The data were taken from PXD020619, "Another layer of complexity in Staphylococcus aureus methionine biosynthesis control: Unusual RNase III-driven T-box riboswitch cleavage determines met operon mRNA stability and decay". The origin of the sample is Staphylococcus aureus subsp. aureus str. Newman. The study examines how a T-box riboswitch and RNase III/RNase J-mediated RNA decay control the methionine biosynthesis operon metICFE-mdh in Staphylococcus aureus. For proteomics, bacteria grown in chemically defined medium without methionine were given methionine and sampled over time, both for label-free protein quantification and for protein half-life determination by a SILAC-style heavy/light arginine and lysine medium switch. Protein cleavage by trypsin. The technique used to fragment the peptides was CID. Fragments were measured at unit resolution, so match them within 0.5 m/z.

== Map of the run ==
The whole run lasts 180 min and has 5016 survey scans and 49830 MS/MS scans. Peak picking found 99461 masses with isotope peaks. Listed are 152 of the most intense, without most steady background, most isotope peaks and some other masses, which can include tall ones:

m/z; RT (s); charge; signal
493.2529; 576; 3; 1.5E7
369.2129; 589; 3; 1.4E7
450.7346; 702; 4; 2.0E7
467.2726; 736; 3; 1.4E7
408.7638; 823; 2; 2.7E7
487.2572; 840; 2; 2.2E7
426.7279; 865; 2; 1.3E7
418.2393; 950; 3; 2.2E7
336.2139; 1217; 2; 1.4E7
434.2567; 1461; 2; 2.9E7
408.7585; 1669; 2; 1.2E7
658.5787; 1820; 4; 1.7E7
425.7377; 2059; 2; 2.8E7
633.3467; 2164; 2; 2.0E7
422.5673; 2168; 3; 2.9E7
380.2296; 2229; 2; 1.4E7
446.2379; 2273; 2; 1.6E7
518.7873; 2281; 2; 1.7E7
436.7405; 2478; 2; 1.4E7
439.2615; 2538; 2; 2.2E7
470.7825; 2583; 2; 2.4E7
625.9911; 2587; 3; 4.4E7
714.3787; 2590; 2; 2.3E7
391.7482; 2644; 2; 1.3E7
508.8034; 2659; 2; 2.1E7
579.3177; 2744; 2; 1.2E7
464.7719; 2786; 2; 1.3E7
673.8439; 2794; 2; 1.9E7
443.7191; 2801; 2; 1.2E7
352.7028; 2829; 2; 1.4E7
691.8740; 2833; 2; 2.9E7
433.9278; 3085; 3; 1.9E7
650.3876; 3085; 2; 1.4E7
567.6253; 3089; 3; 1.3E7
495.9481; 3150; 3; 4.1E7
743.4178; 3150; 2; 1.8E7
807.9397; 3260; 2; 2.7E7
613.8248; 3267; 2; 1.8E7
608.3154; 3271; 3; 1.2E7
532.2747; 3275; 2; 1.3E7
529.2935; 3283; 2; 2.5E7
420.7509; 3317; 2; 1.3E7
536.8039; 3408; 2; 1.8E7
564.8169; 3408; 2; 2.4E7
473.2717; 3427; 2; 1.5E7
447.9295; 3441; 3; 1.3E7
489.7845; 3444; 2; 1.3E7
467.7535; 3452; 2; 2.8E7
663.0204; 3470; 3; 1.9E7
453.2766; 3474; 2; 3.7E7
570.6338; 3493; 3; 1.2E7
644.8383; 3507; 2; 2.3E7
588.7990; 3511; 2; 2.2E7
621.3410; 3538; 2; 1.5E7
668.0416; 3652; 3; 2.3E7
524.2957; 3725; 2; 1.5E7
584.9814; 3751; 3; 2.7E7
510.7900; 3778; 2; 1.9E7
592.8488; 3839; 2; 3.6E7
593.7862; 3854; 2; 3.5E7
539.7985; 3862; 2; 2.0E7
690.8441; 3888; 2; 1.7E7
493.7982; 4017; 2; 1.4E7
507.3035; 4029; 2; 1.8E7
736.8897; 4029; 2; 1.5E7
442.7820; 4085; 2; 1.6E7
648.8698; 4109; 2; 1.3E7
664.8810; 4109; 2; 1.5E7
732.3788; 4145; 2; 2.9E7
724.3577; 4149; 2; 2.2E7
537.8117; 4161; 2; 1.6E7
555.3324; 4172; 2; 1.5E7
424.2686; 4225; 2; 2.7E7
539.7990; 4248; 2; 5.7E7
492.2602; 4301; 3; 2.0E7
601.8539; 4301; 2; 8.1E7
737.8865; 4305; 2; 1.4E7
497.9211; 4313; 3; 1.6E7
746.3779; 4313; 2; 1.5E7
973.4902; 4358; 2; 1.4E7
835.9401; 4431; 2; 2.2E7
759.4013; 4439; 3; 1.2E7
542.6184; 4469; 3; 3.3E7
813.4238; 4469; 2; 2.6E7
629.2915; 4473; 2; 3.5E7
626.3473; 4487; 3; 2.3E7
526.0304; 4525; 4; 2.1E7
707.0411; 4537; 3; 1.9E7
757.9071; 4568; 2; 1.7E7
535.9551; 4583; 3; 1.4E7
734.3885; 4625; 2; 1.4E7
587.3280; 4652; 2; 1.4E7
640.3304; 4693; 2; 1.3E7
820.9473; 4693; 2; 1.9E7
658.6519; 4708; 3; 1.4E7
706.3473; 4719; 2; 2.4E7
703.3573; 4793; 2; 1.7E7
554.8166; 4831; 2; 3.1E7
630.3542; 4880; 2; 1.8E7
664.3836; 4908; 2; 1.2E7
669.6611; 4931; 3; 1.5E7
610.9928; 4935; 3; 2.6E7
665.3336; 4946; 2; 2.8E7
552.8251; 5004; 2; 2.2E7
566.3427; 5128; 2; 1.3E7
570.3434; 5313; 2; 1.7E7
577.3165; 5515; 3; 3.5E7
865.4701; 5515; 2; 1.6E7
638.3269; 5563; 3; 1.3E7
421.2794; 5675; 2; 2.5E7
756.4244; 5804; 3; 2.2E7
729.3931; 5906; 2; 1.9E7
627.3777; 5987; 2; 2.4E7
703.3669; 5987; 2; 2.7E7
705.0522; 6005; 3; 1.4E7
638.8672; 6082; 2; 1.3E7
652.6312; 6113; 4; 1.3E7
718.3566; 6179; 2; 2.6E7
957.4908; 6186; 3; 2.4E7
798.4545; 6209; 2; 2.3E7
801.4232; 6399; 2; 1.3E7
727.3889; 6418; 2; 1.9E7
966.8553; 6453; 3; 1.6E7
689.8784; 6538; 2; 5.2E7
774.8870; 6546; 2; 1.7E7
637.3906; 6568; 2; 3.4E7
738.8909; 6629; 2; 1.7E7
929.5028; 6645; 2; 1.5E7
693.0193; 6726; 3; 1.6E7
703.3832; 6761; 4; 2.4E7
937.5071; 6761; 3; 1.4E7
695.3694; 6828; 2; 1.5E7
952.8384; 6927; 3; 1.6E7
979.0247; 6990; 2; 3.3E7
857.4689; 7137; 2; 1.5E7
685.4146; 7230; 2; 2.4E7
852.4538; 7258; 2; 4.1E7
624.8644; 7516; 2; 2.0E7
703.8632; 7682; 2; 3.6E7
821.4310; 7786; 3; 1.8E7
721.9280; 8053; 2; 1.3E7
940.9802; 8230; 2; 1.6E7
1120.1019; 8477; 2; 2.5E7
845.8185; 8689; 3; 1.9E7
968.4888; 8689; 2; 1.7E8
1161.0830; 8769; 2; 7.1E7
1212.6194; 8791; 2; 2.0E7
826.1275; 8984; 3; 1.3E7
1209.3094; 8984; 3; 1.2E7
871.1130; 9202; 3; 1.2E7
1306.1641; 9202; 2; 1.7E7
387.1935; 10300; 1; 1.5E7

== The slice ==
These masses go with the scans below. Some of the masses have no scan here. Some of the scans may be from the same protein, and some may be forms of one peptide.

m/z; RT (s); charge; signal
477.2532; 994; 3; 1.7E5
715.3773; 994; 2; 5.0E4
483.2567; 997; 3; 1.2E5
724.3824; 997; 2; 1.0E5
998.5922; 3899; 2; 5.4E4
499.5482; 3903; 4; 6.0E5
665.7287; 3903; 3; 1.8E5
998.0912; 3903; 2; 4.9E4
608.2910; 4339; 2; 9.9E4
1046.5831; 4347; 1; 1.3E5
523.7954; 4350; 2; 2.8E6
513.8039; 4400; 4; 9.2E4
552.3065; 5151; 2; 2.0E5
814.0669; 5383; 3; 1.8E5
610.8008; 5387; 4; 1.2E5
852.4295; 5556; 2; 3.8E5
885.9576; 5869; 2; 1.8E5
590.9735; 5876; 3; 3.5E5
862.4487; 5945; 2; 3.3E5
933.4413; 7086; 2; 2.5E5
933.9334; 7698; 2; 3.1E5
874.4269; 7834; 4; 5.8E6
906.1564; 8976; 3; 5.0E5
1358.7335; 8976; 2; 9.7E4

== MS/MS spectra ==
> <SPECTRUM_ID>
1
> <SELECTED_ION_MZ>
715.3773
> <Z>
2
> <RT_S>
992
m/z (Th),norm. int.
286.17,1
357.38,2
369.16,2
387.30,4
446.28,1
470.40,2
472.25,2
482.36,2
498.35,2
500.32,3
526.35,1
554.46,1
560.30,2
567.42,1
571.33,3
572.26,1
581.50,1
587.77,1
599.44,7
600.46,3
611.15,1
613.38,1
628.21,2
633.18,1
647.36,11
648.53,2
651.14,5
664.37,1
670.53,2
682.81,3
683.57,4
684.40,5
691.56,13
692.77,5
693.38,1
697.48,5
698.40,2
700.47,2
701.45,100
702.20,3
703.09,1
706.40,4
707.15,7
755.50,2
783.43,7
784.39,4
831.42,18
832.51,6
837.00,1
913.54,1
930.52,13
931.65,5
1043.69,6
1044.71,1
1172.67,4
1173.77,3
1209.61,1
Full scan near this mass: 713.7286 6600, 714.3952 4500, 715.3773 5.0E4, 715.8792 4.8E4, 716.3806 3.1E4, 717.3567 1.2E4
Possible peptides:
- M(ox)KE(-h2o)IVIASNNQGK | leaning, 70%
Matched peaks: 560.30 y5; 647.36 y6; 831.42 y8; 930.52 y9; 1043.69 y10; 387.30 b3; 500.32 b4; 599.44 b5; 783.43 b7; 700.47 y7-H2O; 701.45 y7-NH3; 482.36 b4-H2O; 571.33 a5; 684.40 a6; 706.40 precursor-H2O²⁺; 600.46 b5+i; 648.53 y6+i; 784.39 b7+i; 832.51 y8+i; 931.65 y9+i; 1044.71 y10+i

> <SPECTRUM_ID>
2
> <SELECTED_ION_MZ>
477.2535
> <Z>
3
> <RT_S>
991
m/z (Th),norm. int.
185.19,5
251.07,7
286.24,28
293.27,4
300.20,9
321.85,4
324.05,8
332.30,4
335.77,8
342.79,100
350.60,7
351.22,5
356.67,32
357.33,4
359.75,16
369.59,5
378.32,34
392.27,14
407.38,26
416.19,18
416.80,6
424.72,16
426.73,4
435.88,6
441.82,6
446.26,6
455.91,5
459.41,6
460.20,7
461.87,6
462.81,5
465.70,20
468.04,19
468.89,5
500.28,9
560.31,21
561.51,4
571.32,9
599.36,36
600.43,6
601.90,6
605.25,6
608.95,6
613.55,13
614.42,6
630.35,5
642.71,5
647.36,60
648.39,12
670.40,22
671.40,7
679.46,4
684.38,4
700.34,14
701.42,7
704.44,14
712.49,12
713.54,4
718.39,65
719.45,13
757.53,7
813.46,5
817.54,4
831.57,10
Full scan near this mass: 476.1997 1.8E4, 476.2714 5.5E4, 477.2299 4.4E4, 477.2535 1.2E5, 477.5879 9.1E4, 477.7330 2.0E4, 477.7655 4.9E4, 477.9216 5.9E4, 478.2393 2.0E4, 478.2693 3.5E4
Possible peptides:
- M(ox)KE(-h2o)IVIASNNQGK | fairly confident, 85%
Matched peaks: 332.30 y3; 446.26 y4; 560.31 y5; 647.36 y6; 718.39 y7; 359.75 y7²⁺; 831.57 y8; 416.19 y8²⁺; 465.70 y9²⁺; 500.28 b4; 599.36 b5; 300.20 b5²⁺; 712.49 b6; 356.67 b6²⁺; 392.27 b7²⁺; 435.88 b8²⁺; 700.34 y7-H2O; 407.38 y8-H2O²⁺; 571.32 a5; 561.51 y5+i; 600.43 b5+i; 648.39 y6+i; 701.42 y7-H2O+i; 713.54 b6+i; 719.45 y7+i

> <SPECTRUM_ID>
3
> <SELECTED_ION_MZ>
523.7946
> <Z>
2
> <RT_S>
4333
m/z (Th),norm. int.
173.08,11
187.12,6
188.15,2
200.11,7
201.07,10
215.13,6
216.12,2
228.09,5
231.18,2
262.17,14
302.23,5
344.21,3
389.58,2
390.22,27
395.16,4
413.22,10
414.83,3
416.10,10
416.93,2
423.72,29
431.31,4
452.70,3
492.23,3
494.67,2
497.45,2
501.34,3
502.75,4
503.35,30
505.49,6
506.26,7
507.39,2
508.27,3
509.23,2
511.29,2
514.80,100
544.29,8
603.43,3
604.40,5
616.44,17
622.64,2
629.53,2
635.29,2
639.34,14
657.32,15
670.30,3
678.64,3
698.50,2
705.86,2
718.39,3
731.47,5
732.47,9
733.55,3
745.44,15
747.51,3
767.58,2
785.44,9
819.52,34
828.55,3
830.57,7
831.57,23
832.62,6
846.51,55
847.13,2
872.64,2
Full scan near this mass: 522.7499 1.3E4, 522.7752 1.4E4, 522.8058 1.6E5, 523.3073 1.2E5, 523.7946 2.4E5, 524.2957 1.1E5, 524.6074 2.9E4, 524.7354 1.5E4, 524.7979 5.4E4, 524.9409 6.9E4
Possible peptides:
- SITELLQSR | confident, 99%
Matched peaks: 262.17 y2; 390.22 y3; 503.35 y4; 616.44 y5; 745.44 y6; 846.51 y7; 423.72 y7²⁺; 201.07 b2; 302.23 b3; 431.31 b4; 544.29 b5; 657.32 b6; 785.44 b7; 828.55 y7-H2O; 413.22 b4-H2O; 639.34 b6-H2O; 173.08 a2; 514.80 precursor-H2O²⁺

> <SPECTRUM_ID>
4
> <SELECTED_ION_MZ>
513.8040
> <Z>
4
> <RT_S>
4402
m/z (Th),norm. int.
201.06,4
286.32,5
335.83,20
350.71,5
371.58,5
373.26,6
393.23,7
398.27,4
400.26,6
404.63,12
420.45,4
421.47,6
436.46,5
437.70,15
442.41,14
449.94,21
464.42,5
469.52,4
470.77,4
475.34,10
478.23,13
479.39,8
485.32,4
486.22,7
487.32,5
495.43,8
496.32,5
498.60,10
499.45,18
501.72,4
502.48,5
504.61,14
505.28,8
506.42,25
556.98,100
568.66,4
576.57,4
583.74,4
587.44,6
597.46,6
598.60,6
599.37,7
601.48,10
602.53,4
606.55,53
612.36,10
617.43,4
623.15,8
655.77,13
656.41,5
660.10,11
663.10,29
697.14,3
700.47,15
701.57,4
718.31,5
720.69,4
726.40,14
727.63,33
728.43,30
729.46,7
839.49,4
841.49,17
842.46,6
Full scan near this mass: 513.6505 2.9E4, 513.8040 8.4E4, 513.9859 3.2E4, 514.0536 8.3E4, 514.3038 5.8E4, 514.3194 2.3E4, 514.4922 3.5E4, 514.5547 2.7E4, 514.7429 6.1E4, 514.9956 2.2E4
Possible peptides:
- (cam)-KVNSLEIVTLLDKPNRR | tentative, 40%
- K(cam)VNSLEIVTLLDKPNRR | doubtful, 30%
The fragments leave the site open.
Matched peaks, taking the likeliest candidate: 335.83 y5²⁺; 449.94 y7²⁺; 506.42 y8²⁺; 556.98 y9²⁺; 606.55 y10²⁺; 404.63 y10³⁺; 663.10 y11²⁺; 442.41 y11³⁺; 727.63 y12²⁺; 623.15 y16³⁺; 486.22 b4; 599.37 b5; 841.49 b7; 470.77 b8²⁺; 504.61 b13³⁺; 700.47 a6; 842.46 b7+i

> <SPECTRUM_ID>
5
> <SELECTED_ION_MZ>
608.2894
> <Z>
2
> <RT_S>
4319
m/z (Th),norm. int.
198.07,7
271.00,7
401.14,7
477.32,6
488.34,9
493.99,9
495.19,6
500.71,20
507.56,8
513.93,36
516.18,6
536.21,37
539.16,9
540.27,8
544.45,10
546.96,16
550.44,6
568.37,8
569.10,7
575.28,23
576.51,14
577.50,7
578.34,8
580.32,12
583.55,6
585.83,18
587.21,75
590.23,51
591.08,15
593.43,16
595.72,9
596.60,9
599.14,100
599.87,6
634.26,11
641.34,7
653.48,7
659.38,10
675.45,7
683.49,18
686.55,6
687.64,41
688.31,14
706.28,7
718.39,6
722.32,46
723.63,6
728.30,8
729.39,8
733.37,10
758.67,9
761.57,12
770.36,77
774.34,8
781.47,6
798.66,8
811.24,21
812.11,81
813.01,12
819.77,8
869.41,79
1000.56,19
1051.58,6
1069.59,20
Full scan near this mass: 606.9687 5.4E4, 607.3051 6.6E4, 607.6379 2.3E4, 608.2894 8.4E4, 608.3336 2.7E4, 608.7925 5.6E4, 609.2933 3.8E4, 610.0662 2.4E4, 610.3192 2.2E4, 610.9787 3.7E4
Possible peptides:
- GSAMFM(ox)SDLIK | confident, 99%
Matched peaks: 488.34 y4; 575.28 y5; 722.32 y6; 869.41 y7; 1000.56 y8; 500.71 y8²⁺; 536.21 y9²⁺; 641.34 b6; 728.30 b7; 198.07 b3-H2O; 1051.58 b10-H2O; 599.14 precursor-H2O²⁺

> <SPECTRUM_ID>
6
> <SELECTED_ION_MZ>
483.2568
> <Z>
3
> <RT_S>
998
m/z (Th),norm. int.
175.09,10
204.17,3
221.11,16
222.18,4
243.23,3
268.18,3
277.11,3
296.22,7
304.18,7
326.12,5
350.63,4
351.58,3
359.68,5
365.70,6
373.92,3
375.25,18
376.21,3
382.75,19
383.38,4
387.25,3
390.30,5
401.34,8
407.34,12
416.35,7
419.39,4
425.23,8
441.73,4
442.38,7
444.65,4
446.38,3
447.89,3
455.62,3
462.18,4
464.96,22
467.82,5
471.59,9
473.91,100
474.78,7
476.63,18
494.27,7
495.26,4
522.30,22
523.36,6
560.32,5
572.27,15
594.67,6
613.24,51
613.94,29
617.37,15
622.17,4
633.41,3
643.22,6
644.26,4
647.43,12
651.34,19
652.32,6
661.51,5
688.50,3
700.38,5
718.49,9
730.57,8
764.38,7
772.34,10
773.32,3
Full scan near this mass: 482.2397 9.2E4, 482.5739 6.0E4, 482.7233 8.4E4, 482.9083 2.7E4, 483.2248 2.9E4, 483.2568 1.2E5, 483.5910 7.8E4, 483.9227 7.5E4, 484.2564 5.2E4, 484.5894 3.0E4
Relative to scan 2, this peptide measures about 18.01 Da heavier. Recurring here: scan 2's y4, y5, y6, y7 and y8²⁺. Moved by the same mass, divided by the ion's charge: scan 2's b5 to 617.37, b6 to 730.57, b7²⁺ to 401.34.
Possible peptides:
- M(ox)KEIVIASNNQGK | confident, 99%
Matched peaks: 204.17 y2; 446.38 y4; 560.32 y5; 647.43 y6; 718.49 y7; 416.35 y8²⁺; 522.30 y10²⁺; 617.37 b5; 730.57 b6; 401.34 b7²⁺; 407.34 y8-H2O²⁺; 613.94 b11-H2O²⁺; 651.34 b12²⁺ or y12²⁺

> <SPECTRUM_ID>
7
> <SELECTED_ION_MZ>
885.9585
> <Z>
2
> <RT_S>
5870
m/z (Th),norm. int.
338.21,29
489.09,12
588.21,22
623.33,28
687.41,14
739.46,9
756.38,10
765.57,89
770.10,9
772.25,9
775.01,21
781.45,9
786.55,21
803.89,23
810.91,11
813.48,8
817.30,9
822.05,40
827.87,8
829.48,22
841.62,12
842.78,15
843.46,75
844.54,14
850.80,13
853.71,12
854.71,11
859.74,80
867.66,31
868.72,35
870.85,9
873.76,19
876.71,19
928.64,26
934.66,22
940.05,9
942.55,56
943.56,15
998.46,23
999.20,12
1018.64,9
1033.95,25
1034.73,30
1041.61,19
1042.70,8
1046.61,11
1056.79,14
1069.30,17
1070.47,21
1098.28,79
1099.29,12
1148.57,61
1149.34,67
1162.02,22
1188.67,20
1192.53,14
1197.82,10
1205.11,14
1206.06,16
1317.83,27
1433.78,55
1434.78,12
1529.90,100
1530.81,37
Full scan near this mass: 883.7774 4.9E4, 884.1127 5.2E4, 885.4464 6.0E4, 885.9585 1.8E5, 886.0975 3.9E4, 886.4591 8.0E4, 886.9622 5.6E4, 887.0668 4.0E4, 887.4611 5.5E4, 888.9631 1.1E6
Possible peptides:
- KIPDEFVVGYGLDYR | confident, 99%
Matched peaks: 338.21 y2; 623.33 y5; 786.55 y6; 843.46 y7; 942.55 y8; 1041.61 y9; 1188.67 y10; 1317.83 y11; 1529.90 y13; 765.57 y13²⁺; 822.05 y14²⁺; 829.48 b7; 928.64 b8; 1148.57 b10; 1433.78 b13; 844.54 y7+i; 943.56 y8+i; 1042.70 y9+i; 1434.78 b13+i; 1530.81 y13+i

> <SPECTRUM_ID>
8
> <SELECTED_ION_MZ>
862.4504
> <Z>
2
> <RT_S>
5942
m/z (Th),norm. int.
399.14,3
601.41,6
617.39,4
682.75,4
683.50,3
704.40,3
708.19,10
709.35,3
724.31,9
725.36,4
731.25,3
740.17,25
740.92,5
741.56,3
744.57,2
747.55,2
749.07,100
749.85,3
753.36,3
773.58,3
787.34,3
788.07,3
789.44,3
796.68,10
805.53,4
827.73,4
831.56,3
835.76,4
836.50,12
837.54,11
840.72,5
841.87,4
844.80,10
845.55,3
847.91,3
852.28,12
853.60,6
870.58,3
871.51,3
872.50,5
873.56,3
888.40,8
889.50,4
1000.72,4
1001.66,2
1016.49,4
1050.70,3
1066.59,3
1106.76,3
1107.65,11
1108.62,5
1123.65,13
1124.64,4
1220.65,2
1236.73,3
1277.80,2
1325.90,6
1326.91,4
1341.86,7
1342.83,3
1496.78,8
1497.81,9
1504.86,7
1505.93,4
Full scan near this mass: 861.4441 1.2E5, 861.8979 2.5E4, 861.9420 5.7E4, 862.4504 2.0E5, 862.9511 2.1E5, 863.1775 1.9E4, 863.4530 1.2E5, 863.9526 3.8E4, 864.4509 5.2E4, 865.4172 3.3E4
Possible peptides:
- NLPYIGTLKP(ox)EVYSN | tentative, 45%
- NLP(ox)YIGTLKPEVYSN | doubtful, 10%
The fragments leave the site open.
Matched peaks, taking the likeliest candidate: 724.31 y6; 852.28 y7; 1066.59 y9; 1123.65 y10; 1236.73 y11; 1496.78 y13; 749.07 y13²⁺; 805.53 y14²⁺; 601.41 b5; 872.50 b8; 1000.72 b9; 1341.86 b12; 1504.86 b13; 740.17 y13-H2O²⁺; 796.68 b14²⁺ or y14-H2O²⁺; 853.60 precursor-H2O²⁺; 725.36 y6+i; 873.56 b8+i; 1001.66 b9+i; 1124.64 y10+i; 1342.83 b12+i; 1497.81 y13+i; 1505.93 b13+i

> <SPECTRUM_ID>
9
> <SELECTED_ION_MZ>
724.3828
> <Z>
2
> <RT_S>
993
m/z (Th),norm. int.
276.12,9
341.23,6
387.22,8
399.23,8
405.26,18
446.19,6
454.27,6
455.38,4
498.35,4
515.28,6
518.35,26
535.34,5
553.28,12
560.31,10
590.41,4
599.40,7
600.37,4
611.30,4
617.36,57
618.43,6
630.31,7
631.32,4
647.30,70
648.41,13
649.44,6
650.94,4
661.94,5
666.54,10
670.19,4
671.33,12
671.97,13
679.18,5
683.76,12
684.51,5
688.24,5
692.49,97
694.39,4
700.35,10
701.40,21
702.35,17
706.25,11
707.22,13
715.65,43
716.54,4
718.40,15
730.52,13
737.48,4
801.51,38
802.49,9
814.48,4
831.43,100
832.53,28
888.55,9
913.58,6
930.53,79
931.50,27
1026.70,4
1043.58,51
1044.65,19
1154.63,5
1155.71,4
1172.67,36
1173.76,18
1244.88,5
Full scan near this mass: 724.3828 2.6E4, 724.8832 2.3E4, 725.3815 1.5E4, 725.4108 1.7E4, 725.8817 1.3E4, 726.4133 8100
Same neutral mass as scan 6, in a different charge state and at about the same time. Recurring here: scan 6's b5, b6, y4, y5, y6 and y7.
Possible peptides:
- M(ox)KEIVIASNNQGK | confident, 99%
Matched peaks: 446.19 y4; 560.31 y5; 647.30 y6; 718.40 y7; 831.43 y8; 930.53 y9; 1043.58 y10; 1172.67 y11; 650.94 y12²⁺; 276.12 b2; 405.26 b3; 518.35 b4; 617.36 b5; 730.52 b6; 801.51 b7; 888.55 b8; 630.31 y6-NH3; 700.35 y7-H2O; 701.40 y7-NH3; 814.48 y8-NH3; 913.58 y9-NH3; 1154.63 y11-H2O; 387.22 b3-H2O; 599.40 b5-H2O; 715.65 precursor-H2O²⁺; 618.43 b5+i; 648.41 y6+i; 802.49 b7+i; 832.53 y8+i; 931.50 y9+i; 1044.65 y10+i; 1173.76 y11+i

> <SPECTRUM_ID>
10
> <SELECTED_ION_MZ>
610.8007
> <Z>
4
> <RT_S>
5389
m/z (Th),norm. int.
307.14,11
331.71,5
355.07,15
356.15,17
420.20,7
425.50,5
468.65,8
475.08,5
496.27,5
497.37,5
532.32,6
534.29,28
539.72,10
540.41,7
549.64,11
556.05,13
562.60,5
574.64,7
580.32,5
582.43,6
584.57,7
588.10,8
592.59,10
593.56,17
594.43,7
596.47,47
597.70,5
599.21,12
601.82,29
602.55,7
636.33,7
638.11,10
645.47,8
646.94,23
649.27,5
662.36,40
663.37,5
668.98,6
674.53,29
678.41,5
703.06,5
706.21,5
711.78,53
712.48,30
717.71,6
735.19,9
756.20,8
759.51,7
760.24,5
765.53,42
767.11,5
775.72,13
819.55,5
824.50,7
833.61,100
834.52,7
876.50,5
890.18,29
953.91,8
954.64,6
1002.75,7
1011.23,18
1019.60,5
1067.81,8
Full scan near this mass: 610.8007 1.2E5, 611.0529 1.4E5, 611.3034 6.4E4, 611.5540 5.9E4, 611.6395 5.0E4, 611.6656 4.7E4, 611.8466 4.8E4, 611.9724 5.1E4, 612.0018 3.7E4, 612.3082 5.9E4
Possible peptides:
- M(ox)HND(-h2o)LKEVLLTEEDIQNIC(cam)K | tentative, 60%
- M(ox)HNDLKE(-h2o)VLLTEEDIQNIC(cam)K | doubtful, 20%
The fragments leave the site open.
Matched peaks, taking the likeliest candidate: 307.14 y2; 420.20 y3; 534.29 y4; 662.36 y5; 331.71 y5²⁺; 1019.60 y8; 496.27 b4; 539.72 b9²⁺; 596.47 b10²⁺; 646.94 b11²⁺; 711.78 b12²⁺; 775.72 b13²⁺; 833.61 b14²⁺; 556.05 b14³⁺; 890.18 b15²⁺; 1011.23 b17²⁺; 674.53 b17³⁺; 712.48 b18³⁺; 638.11 b11-H2O²⁺; 765.53 b19³⁺ or y19³⁺; 663.37 y5+i

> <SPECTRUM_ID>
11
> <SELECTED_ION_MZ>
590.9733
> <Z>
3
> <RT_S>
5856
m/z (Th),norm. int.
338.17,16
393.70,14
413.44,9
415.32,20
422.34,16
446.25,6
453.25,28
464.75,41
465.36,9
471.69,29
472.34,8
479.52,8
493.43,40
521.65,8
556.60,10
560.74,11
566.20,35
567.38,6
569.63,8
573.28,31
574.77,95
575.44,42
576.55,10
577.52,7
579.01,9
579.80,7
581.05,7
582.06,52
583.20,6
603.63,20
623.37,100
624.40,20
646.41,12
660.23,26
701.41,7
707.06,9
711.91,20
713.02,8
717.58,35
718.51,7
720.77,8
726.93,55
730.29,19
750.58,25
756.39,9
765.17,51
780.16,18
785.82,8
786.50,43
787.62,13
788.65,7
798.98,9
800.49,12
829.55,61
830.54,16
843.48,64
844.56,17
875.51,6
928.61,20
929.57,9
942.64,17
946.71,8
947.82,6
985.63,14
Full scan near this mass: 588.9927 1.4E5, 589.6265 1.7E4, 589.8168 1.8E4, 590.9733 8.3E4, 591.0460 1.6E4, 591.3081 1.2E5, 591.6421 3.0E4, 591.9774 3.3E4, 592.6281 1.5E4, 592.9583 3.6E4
The same neutral mass as scan 7, at another charge and at about the same time. Shared peaks include scan 7's b7, b8, y2, y5, y6, y7 and y8.
Possible peptides:
- KIPDEFVVGYGLDYR | confident, 99%
Matched peaks: 338.17 y2; 453.25 y3; 623.37 y5; 786.50 y6; 843.48 y7; 422.34 y7²⁺; 942.64 y8; 829.55 b7; 415.32 b7²⁺; 928.61 b8; 464.75 b8²⁺; 985.63 b9; 493.43 b9²⁺; 574.77 b10²⁺; 603.63 b11²⁺; 660.23 b12²⁺; 717.58 b13²⁺; 798.98 b14²⁺; 624.40 y5+i; 787.62 y6+i; 830.54 b7+i; 844.56 y7+i; 929.57 b8+i

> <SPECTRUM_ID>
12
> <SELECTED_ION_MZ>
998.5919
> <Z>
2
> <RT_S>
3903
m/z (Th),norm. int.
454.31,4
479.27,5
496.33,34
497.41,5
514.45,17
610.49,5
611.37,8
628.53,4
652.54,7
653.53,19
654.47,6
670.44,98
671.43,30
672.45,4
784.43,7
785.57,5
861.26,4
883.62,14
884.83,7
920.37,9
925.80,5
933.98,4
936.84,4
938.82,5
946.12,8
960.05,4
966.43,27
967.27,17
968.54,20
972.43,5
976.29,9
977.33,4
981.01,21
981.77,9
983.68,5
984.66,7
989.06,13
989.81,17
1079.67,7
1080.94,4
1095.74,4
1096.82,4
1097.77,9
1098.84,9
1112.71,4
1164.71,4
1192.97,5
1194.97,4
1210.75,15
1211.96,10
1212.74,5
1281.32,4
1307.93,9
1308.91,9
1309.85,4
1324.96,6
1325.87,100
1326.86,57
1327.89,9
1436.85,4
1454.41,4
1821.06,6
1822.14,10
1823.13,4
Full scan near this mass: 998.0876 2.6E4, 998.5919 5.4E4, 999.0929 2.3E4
Possible peptides:
- KVNSLEIVTLLDKPNRR with an M+1 precursor | confident, 98%
Matched peaks: 670.44 y5; 1112.71 y9; 1324.96 y11; 883.62 b8; 984.66 b9; 1097.77 b10; 1210.75 b11; 1325.87 b12; 1821.06 b16; 652.54 y5-H2O; 1095.74 y9-NH3; 1079.67 b10-H2O; 1308.91 b12-NH3; 514.45 a5; 653.53 b6-H2O or y5-NH3; 1307.93 b12-H2O or y11-NH3; 989.06 precursor-H2O²⁺; 1309.85 b12-NH3+i; 1326.86 b12+i

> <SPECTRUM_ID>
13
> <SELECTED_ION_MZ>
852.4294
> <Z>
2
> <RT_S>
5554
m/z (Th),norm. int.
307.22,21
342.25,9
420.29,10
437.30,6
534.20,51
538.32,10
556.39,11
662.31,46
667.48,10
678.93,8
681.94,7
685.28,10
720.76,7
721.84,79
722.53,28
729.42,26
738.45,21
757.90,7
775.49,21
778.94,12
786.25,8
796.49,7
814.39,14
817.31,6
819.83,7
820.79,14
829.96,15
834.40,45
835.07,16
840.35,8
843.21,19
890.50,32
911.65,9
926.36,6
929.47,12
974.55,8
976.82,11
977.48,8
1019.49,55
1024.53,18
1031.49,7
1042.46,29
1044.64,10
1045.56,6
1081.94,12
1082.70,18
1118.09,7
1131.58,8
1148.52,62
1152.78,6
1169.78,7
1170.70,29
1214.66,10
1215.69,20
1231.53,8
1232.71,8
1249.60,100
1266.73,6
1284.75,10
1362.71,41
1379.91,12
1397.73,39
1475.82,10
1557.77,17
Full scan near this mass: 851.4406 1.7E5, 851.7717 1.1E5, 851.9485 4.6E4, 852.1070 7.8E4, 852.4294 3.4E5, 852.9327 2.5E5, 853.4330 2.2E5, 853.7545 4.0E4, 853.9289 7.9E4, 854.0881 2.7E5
Possible peptides:
- EVLLTEEDIQNIC(cam)K | confident, 99%
Matched peaks: 307.22 y2; 420.29 y3; 534.20 y4; 662.31 y5; 775.49 y6; 890.50 y7; 1019.49 y8; 1148.52 y9; 1249.60 y10; 1362.71 y11; 681.94 y11²⁺; 1475.82 y12; 738.45 y12²⁺; 342.25 b3; 556.39 b5; 685.28 b6; 814.39 b7; 929.47 b8; 1042.46 b9; 1170.70 b10; 1284.75 b11; 1397.73 b12; 1557.77 b13; 1131.58 y9-NH3; 1231.53 y10-H2O; 729.42 y12-H2O²⁺; 778.94 y13-H2O²⁺; 437.30 b4-H2O; 538.32 b5-H2O; 667.48 b6-H2O; 796.49 b7-H2O; 1024.53 b9-H2O; 1266.73 b11-H2O

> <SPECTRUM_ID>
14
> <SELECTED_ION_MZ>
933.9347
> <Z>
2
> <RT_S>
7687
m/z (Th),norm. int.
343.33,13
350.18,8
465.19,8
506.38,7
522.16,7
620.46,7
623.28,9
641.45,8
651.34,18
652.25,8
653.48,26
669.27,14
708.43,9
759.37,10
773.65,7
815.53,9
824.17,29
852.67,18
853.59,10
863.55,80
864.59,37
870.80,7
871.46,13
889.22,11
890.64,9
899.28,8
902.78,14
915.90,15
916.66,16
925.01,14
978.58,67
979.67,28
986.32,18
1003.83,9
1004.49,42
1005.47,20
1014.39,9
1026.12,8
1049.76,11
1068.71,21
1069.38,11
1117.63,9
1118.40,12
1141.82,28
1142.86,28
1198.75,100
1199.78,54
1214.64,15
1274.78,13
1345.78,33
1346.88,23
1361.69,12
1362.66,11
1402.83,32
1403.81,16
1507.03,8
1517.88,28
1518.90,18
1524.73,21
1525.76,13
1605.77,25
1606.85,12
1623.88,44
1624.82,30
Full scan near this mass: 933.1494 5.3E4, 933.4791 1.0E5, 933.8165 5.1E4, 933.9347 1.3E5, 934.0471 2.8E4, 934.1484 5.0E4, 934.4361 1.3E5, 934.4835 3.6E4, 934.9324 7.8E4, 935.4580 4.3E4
Possible peptides:
- YGEN(deam)GFGYDPIFYVPK | confident, 98%
Matched peaks: 343.33 y3; 506.38 y4; 653.48 y5; 863.55 y7; 978.58 y8; 1141.82 y9; 1198.75 y10; 1345.78 y11; 1402.83 y12; 1517.88 y13; 824.17 y14²⁺; 852.67 y15²⁺; 350.18 b3; 465.19 b4; 522.16 b5; 669.27 b6; 1004.49 b9; 1214.64 b11; 1361.69 b12; 1524.73 b13; 1623.88 b14; 651.34 b6-H2O; 708.43 b7-H2O; 871.46 b8-H2O; 1605.77 b14-H2O; 641.45 a6; 925.01 precursor-H2O²⁺; 864.59 y7+i; 979.67 y8+i; 1005.47 b9+i; 1199.78 y10+i; 1346.88 y11+i; 1362.66 b12+i; 1403.81 y12+i; 1518.90 y13+i; 1525.76 b13+i; 1606.85 b14-H2O+i; 1624.82 b14+i

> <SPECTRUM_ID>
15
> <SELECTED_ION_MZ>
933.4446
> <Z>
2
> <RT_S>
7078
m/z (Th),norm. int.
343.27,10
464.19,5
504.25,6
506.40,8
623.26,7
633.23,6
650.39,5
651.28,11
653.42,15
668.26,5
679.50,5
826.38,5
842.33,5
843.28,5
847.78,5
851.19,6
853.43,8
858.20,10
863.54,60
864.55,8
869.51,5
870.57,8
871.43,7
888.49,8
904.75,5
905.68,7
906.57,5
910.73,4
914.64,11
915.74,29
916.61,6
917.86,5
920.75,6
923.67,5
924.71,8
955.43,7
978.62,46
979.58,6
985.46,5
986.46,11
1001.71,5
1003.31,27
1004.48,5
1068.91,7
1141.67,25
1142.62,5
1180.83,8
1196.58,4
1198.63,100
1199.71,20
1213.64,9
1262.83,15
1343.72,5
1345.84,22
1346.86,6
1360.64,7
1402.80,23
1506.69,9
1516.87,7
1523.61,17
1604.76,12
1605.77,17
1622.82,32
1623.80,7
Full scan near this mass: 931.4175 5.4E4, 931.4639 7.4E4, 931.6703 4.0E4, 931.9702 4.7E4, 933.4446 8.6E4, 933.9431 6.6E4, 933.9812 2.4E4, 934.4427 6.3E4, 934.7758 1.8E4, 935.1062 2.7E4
Compared with scan 14, the neutral mass is about 0.98 Da lighter. Shared peaks include scan 14's y4, y5, y7, y8, y9, y10, y11 and y12.
Possible peptides:
- YGENGFGYDPIFYVPK | confident, 99%
Matched peaks: 343.27 y3; 506.40 y4; 653.42 y5; 863.54 y7; 978.62 y8; 1141.67 y9; 1198.63 y10; 1345.84 y11; 1402.80 y12; 1516.87 y13; 464.19 b4; 668.26 b6; 888.49 b8; 1003.31 b9; 1213.64 b11; 1360.64 b12; 1523.61 b13; 1622.82 b14; 504.25 b5-NH3; 650.39 b6-H2O; 651.28 b6-NH3; 985.46 b9-H2O; 986.46 b9-NH3; 1196.58 b11-NH3; 1343.72 b12-NH3; 1506.69 b13-NH3; 1604.76 b14-H2O; 1605.77 b14-NH3; 924.71 precursor-H2O²⁺; 864.55 y7+i; 979.58 y8+i; 1004.48 b9+i; 1142.62 y9+i; 1199.71 y10+i; 1346.86 y11+i; 1623.80 b14+i

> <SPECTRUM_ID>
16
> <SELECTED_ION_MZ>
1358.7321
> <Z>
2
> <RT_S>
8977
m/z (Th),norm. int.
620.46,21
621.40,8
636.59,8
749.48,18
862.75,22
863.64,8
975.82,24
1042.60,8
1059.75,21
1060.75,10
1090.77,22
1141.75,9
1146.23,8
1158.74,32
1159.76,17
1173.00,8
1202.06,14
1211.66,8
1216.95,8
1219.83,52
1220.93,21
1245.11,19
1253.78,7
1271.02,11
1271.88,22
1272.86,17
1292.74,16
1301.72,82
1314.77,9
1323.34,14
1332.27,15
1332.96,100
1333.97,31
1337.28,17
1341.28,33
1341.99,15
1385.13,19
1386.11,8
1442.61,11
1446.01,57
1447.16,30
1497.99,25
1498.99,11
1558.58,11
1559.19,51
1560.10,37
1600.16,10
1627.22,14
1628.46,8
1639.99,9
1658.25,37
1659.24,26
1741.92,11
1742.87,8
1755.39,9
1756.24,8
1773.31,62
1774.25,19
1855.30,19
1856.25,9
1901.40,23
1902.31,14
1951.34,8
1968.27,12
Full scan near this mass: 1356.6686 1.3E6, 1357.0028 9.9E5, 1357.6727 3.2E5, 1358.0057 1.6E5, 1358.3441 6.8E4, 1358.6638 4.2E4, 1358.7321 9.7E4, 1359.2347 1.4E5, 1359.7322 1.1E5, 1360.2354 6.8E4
Possible peptides:
- DLGSSIENKDVLIIEDILETGTTLK | confident, 99%
Matched peaks: 620.46 y6; 749.48 y7; 862.75 y8; 975.82 y9; 1090.77 y10; 1219.83 y11; 1332.96 y12; 1446.01 y13; 1559.19 y14; 1658.25 y15; 1773.31 y16; 1901.40 y17; 1173.00 y21²⁺; 1245.11 y23²⁺; 1059.75 b10; 1158.74 b11; 1271.88 b12; 636.59 b12²⁺; 1385.13 b13; 1497.99 b14; 1627.22 b15; 1741.92 b16; 1855.30 b17; 1968.27 b18; 1042.60 b10-NH3; 1141.75 b11-NH3; 1253.78 b12-H2O; 1951.34 b18-NH3; 621.40 y6+i; 863.64 y8+i; 1060.75 b10+i; 1159.76 b11+i; 1220.93 y11+i; 1272.86 b12+i; 1333.97 y12+i; 1386.11 b13+i; 1447.16 y13+i; 1498.99 b14+i; 1560.10 y14+i; 1659.24 y15+i; 1742.87 b16+i; 1774.25 y16+i; 1856.25 b17+i; 1902.31 y17+i

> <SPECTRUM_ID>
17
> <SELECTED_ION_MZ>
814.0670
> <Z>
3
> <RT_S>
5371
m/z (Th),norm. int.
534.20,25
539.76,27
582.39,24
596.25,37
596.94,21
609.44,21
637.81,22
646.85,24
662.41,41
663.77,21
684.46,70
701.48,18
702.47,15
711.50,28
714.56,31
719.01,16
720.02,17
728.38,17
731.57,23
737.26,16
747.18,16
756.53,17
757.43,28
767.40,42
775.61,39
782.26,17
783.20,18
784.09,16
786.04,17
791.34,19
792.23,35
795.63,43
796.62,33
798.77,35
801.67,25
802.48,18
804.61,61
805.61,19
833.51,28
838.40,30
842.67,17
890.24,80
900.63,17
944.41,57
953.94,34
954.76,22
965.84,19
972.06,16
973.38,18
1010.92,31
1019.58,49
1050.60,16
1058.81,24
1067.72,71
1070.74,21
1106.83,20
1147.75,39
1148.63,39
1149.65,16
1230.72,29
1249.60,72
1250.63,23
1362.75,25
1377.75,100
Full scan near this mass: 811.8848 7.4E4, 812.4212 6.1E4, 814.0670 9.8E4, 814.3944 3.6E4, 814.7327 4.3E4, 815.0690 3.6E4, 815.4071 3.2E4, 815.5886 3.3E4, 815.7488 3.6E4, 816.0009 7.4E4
Against scan 13, the neutral mass is about 736.33 Da heavier. Shared peaks include that scan's y5, y6, y8, y9, y10 and y11.
Possible peptides:
- M(ox)HND(-h2o)LKEVLLTEEDIQNIC(cam)K | leaning, 70%
- M(ox)HNDLKE(-h2o)VLLTEEDIQNIC(cam)K | doubtful, 10%
The fragments leave the site open.
Matched peaks, taking the likeliest candidate: 662.41 y5; 775.61 y6; 1019.58 y8; 1148.63 y9; 1249.60 y10; 1362.75 y11; 973.38 y16²⁺; 609.44 b5; 539.76 b9²⁺; 596.25 b10²⁺; 646.85 b11²⁺; 711.50 b12²⁺; 833.51 b14²⁺; 890.24 b15²⁺; 953.94 b16²⁺; 1010.92 b17²⁺; 1067.72 b18²⁺; 1058.81 b18-H2O²⁺; 1050.60 a9; 1149.65 y9+i; 1250.63 y10+i

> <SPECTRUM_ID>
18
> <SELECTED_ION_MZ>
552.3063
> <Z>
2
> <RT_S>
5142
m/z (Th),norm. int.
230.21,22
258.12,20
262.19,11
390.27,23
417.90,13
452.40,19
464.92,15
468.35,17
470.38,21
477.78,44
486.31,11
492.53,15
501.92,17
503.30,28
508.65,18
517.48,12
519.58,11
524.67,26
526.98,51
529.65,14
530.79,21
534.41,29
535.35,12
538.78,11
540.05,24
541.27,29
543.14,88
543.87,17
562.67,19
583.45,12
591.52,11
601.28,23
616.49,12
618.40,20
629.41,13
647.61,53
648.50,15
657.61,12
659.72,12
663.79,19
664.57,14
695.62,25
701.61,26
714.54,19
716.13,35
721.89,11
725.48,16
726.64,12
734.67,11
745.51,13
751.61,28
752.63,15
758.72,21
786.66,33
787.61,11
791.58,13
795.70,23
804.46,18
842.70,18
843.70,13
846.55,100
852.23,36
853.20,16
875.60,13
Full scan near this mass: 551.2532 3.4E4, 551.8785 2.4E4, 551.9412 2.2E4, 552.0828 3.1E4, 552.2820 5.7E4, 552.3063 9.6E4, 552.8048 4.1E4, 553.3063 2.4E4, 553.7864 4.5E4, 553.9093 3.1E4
Possible peptides:
- (cam)-SITELLQSR | tentative, 45%
Matched peaks: 262.19 y2; 390.27 y3; 503.30 y4; 616.49 y5; 745.51 y6; 846.55 y7; 258.12 b2; 601.28 b5; 486.31 y4-NH3; 230.21 a2; 543.14 precursor-H2O²⁺

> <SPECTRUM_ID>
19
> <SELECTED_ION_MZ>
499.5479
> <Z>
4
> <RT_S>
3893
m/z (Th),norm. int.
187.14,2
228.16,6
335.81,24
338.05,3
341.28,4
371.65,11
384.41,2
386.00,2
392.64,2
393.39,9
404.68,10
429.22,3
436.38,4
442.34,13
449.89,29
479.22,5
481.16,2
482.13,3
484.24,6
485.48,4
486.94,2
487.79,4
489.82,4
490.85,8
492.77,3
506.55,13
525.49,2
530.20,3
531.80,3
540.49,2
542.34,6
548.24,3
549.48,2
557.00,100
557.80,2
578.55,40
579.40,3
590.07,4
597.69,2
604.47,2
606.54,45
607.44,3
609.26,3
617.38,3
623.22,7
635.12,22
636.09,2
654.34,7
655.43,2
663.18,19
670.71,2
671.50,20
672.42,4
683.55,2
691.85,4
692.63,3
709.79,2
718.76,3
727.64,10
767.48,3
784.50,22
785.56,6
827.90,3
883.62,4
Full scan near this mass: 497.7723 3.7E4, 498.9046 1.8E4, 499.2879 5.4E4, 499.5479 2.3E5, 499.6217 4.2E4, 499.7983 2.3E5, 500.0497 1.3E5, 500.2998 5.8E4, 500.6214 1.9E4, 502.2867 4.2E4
Possible peptides:
- KVNSLEIVTLLDKPNRR | confident, 99%
Matched peaks: 335.81 y5²⁺; 449.89 y7²⁺; 506.55 y8²⁺; 557.00 y9²⁺; 371.65 y9³⁺; 606.54 y10²⁺; 404.68 y10³⁺; 663.18 y11²⁺; 228.16 b2; 429.22 b4; 671.50 b6; 784.50 b7; 883.62 b8; 492.77 b9²⁺; 442.34 b8²⁺ or y11³⁺; 727.64 y12²⁺ or b13²⁺; 672.42 b6+i

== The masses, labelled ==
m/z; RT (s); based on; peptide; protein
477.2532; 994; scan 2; M(ox)KE(-h2o)IVIASNNQGK; SAV1152
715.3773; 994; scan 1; M(ox)KE(-h2o)IVIASNNQGK (uncertain); SAV1152, if the peptide is right
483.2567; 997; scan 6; M(ox)KEIVIASNNQGK; SAV1152
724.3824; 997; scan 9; M(ox)KEIVIASNNQGK; SAV1152
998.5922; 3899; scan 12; KVNSLEIVTLLDKPNRR with an M+1 precursor; hpt
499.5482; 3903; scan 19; KVNSLEIVTLLDKPNRR; hpt
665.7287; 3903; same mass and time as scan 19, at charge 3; KVNSLEIVTLLDKPNRR; hpt
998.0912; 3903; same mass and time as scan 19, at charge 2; KVNSLEIVTLLDKPNRR; hpt
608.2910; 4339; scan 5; GSAMFM(ox)SDLIK; hpt
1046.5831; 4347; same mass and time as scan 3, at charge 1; SITELLQSR; hpt
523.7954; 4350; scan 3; SITELLQSR; hpt
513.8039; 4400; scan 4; (cam)-KVNSLEIVTLLDKPNRR (only a guess); hpt, if the peptide is right
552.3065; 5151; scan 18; (cam)-SITELLQSR (only a guess); hpt, if the peptide is right
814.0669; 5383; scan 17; M(ox)HND(-h2o)LKEVLLTEEDIQNIC(cam)K (uncertain); hpt, if the peptide is right
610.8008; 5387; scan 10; M(ox)HND(-h2o)LKEVLLTEEDIQNIC(cam)K (uncertain); hpt, if the peptide is right
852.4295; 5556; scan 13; EVLLTEEDIQNIC(cam)K; hpt
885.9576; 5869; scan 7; KIPDEFVVGYGLDYR; hpt
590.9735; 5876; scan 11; KIPDEFVVGYGLDYR; hpt
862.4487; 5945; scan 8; NLPYIGTLKP(ox)EVYSN (only a guess); hpt, if the peptide is right
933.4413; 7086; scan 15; YGENGFGYDPIFYVPK; SAV1152
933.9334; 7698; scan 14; YGEN(deam)GFGYDPIFYVPK; SAV1152
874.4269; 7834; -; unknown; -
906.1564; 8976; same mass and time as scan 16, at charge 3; DLGSSIENKDVLIIEDILETGTTLK; hpt
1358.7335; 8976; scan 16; DLGSSIENKDVLIIEDILETGTTLK; hpt

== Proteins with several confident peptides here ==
- Scans 2, 6, 9, 14 and 15: 2 peptides of dITP/XTP pyrophosphatase (SAV1152, P64309). These scans cover residues 1-13 and 144-159 of its 195 residues. Scan 1 may belong here too.
- Scans 3, 5, 7, 11, 12, 13, 16 and 19: 6 peptides of Hypoxanthine-guanine phosphoribosyltransferase (hpt, P65827). These scans cover residues 7-20, 43-53, 84-134 and 146-160 of its 179 residues. Scans 4, 8, 10, 17 and 18 may belong here too.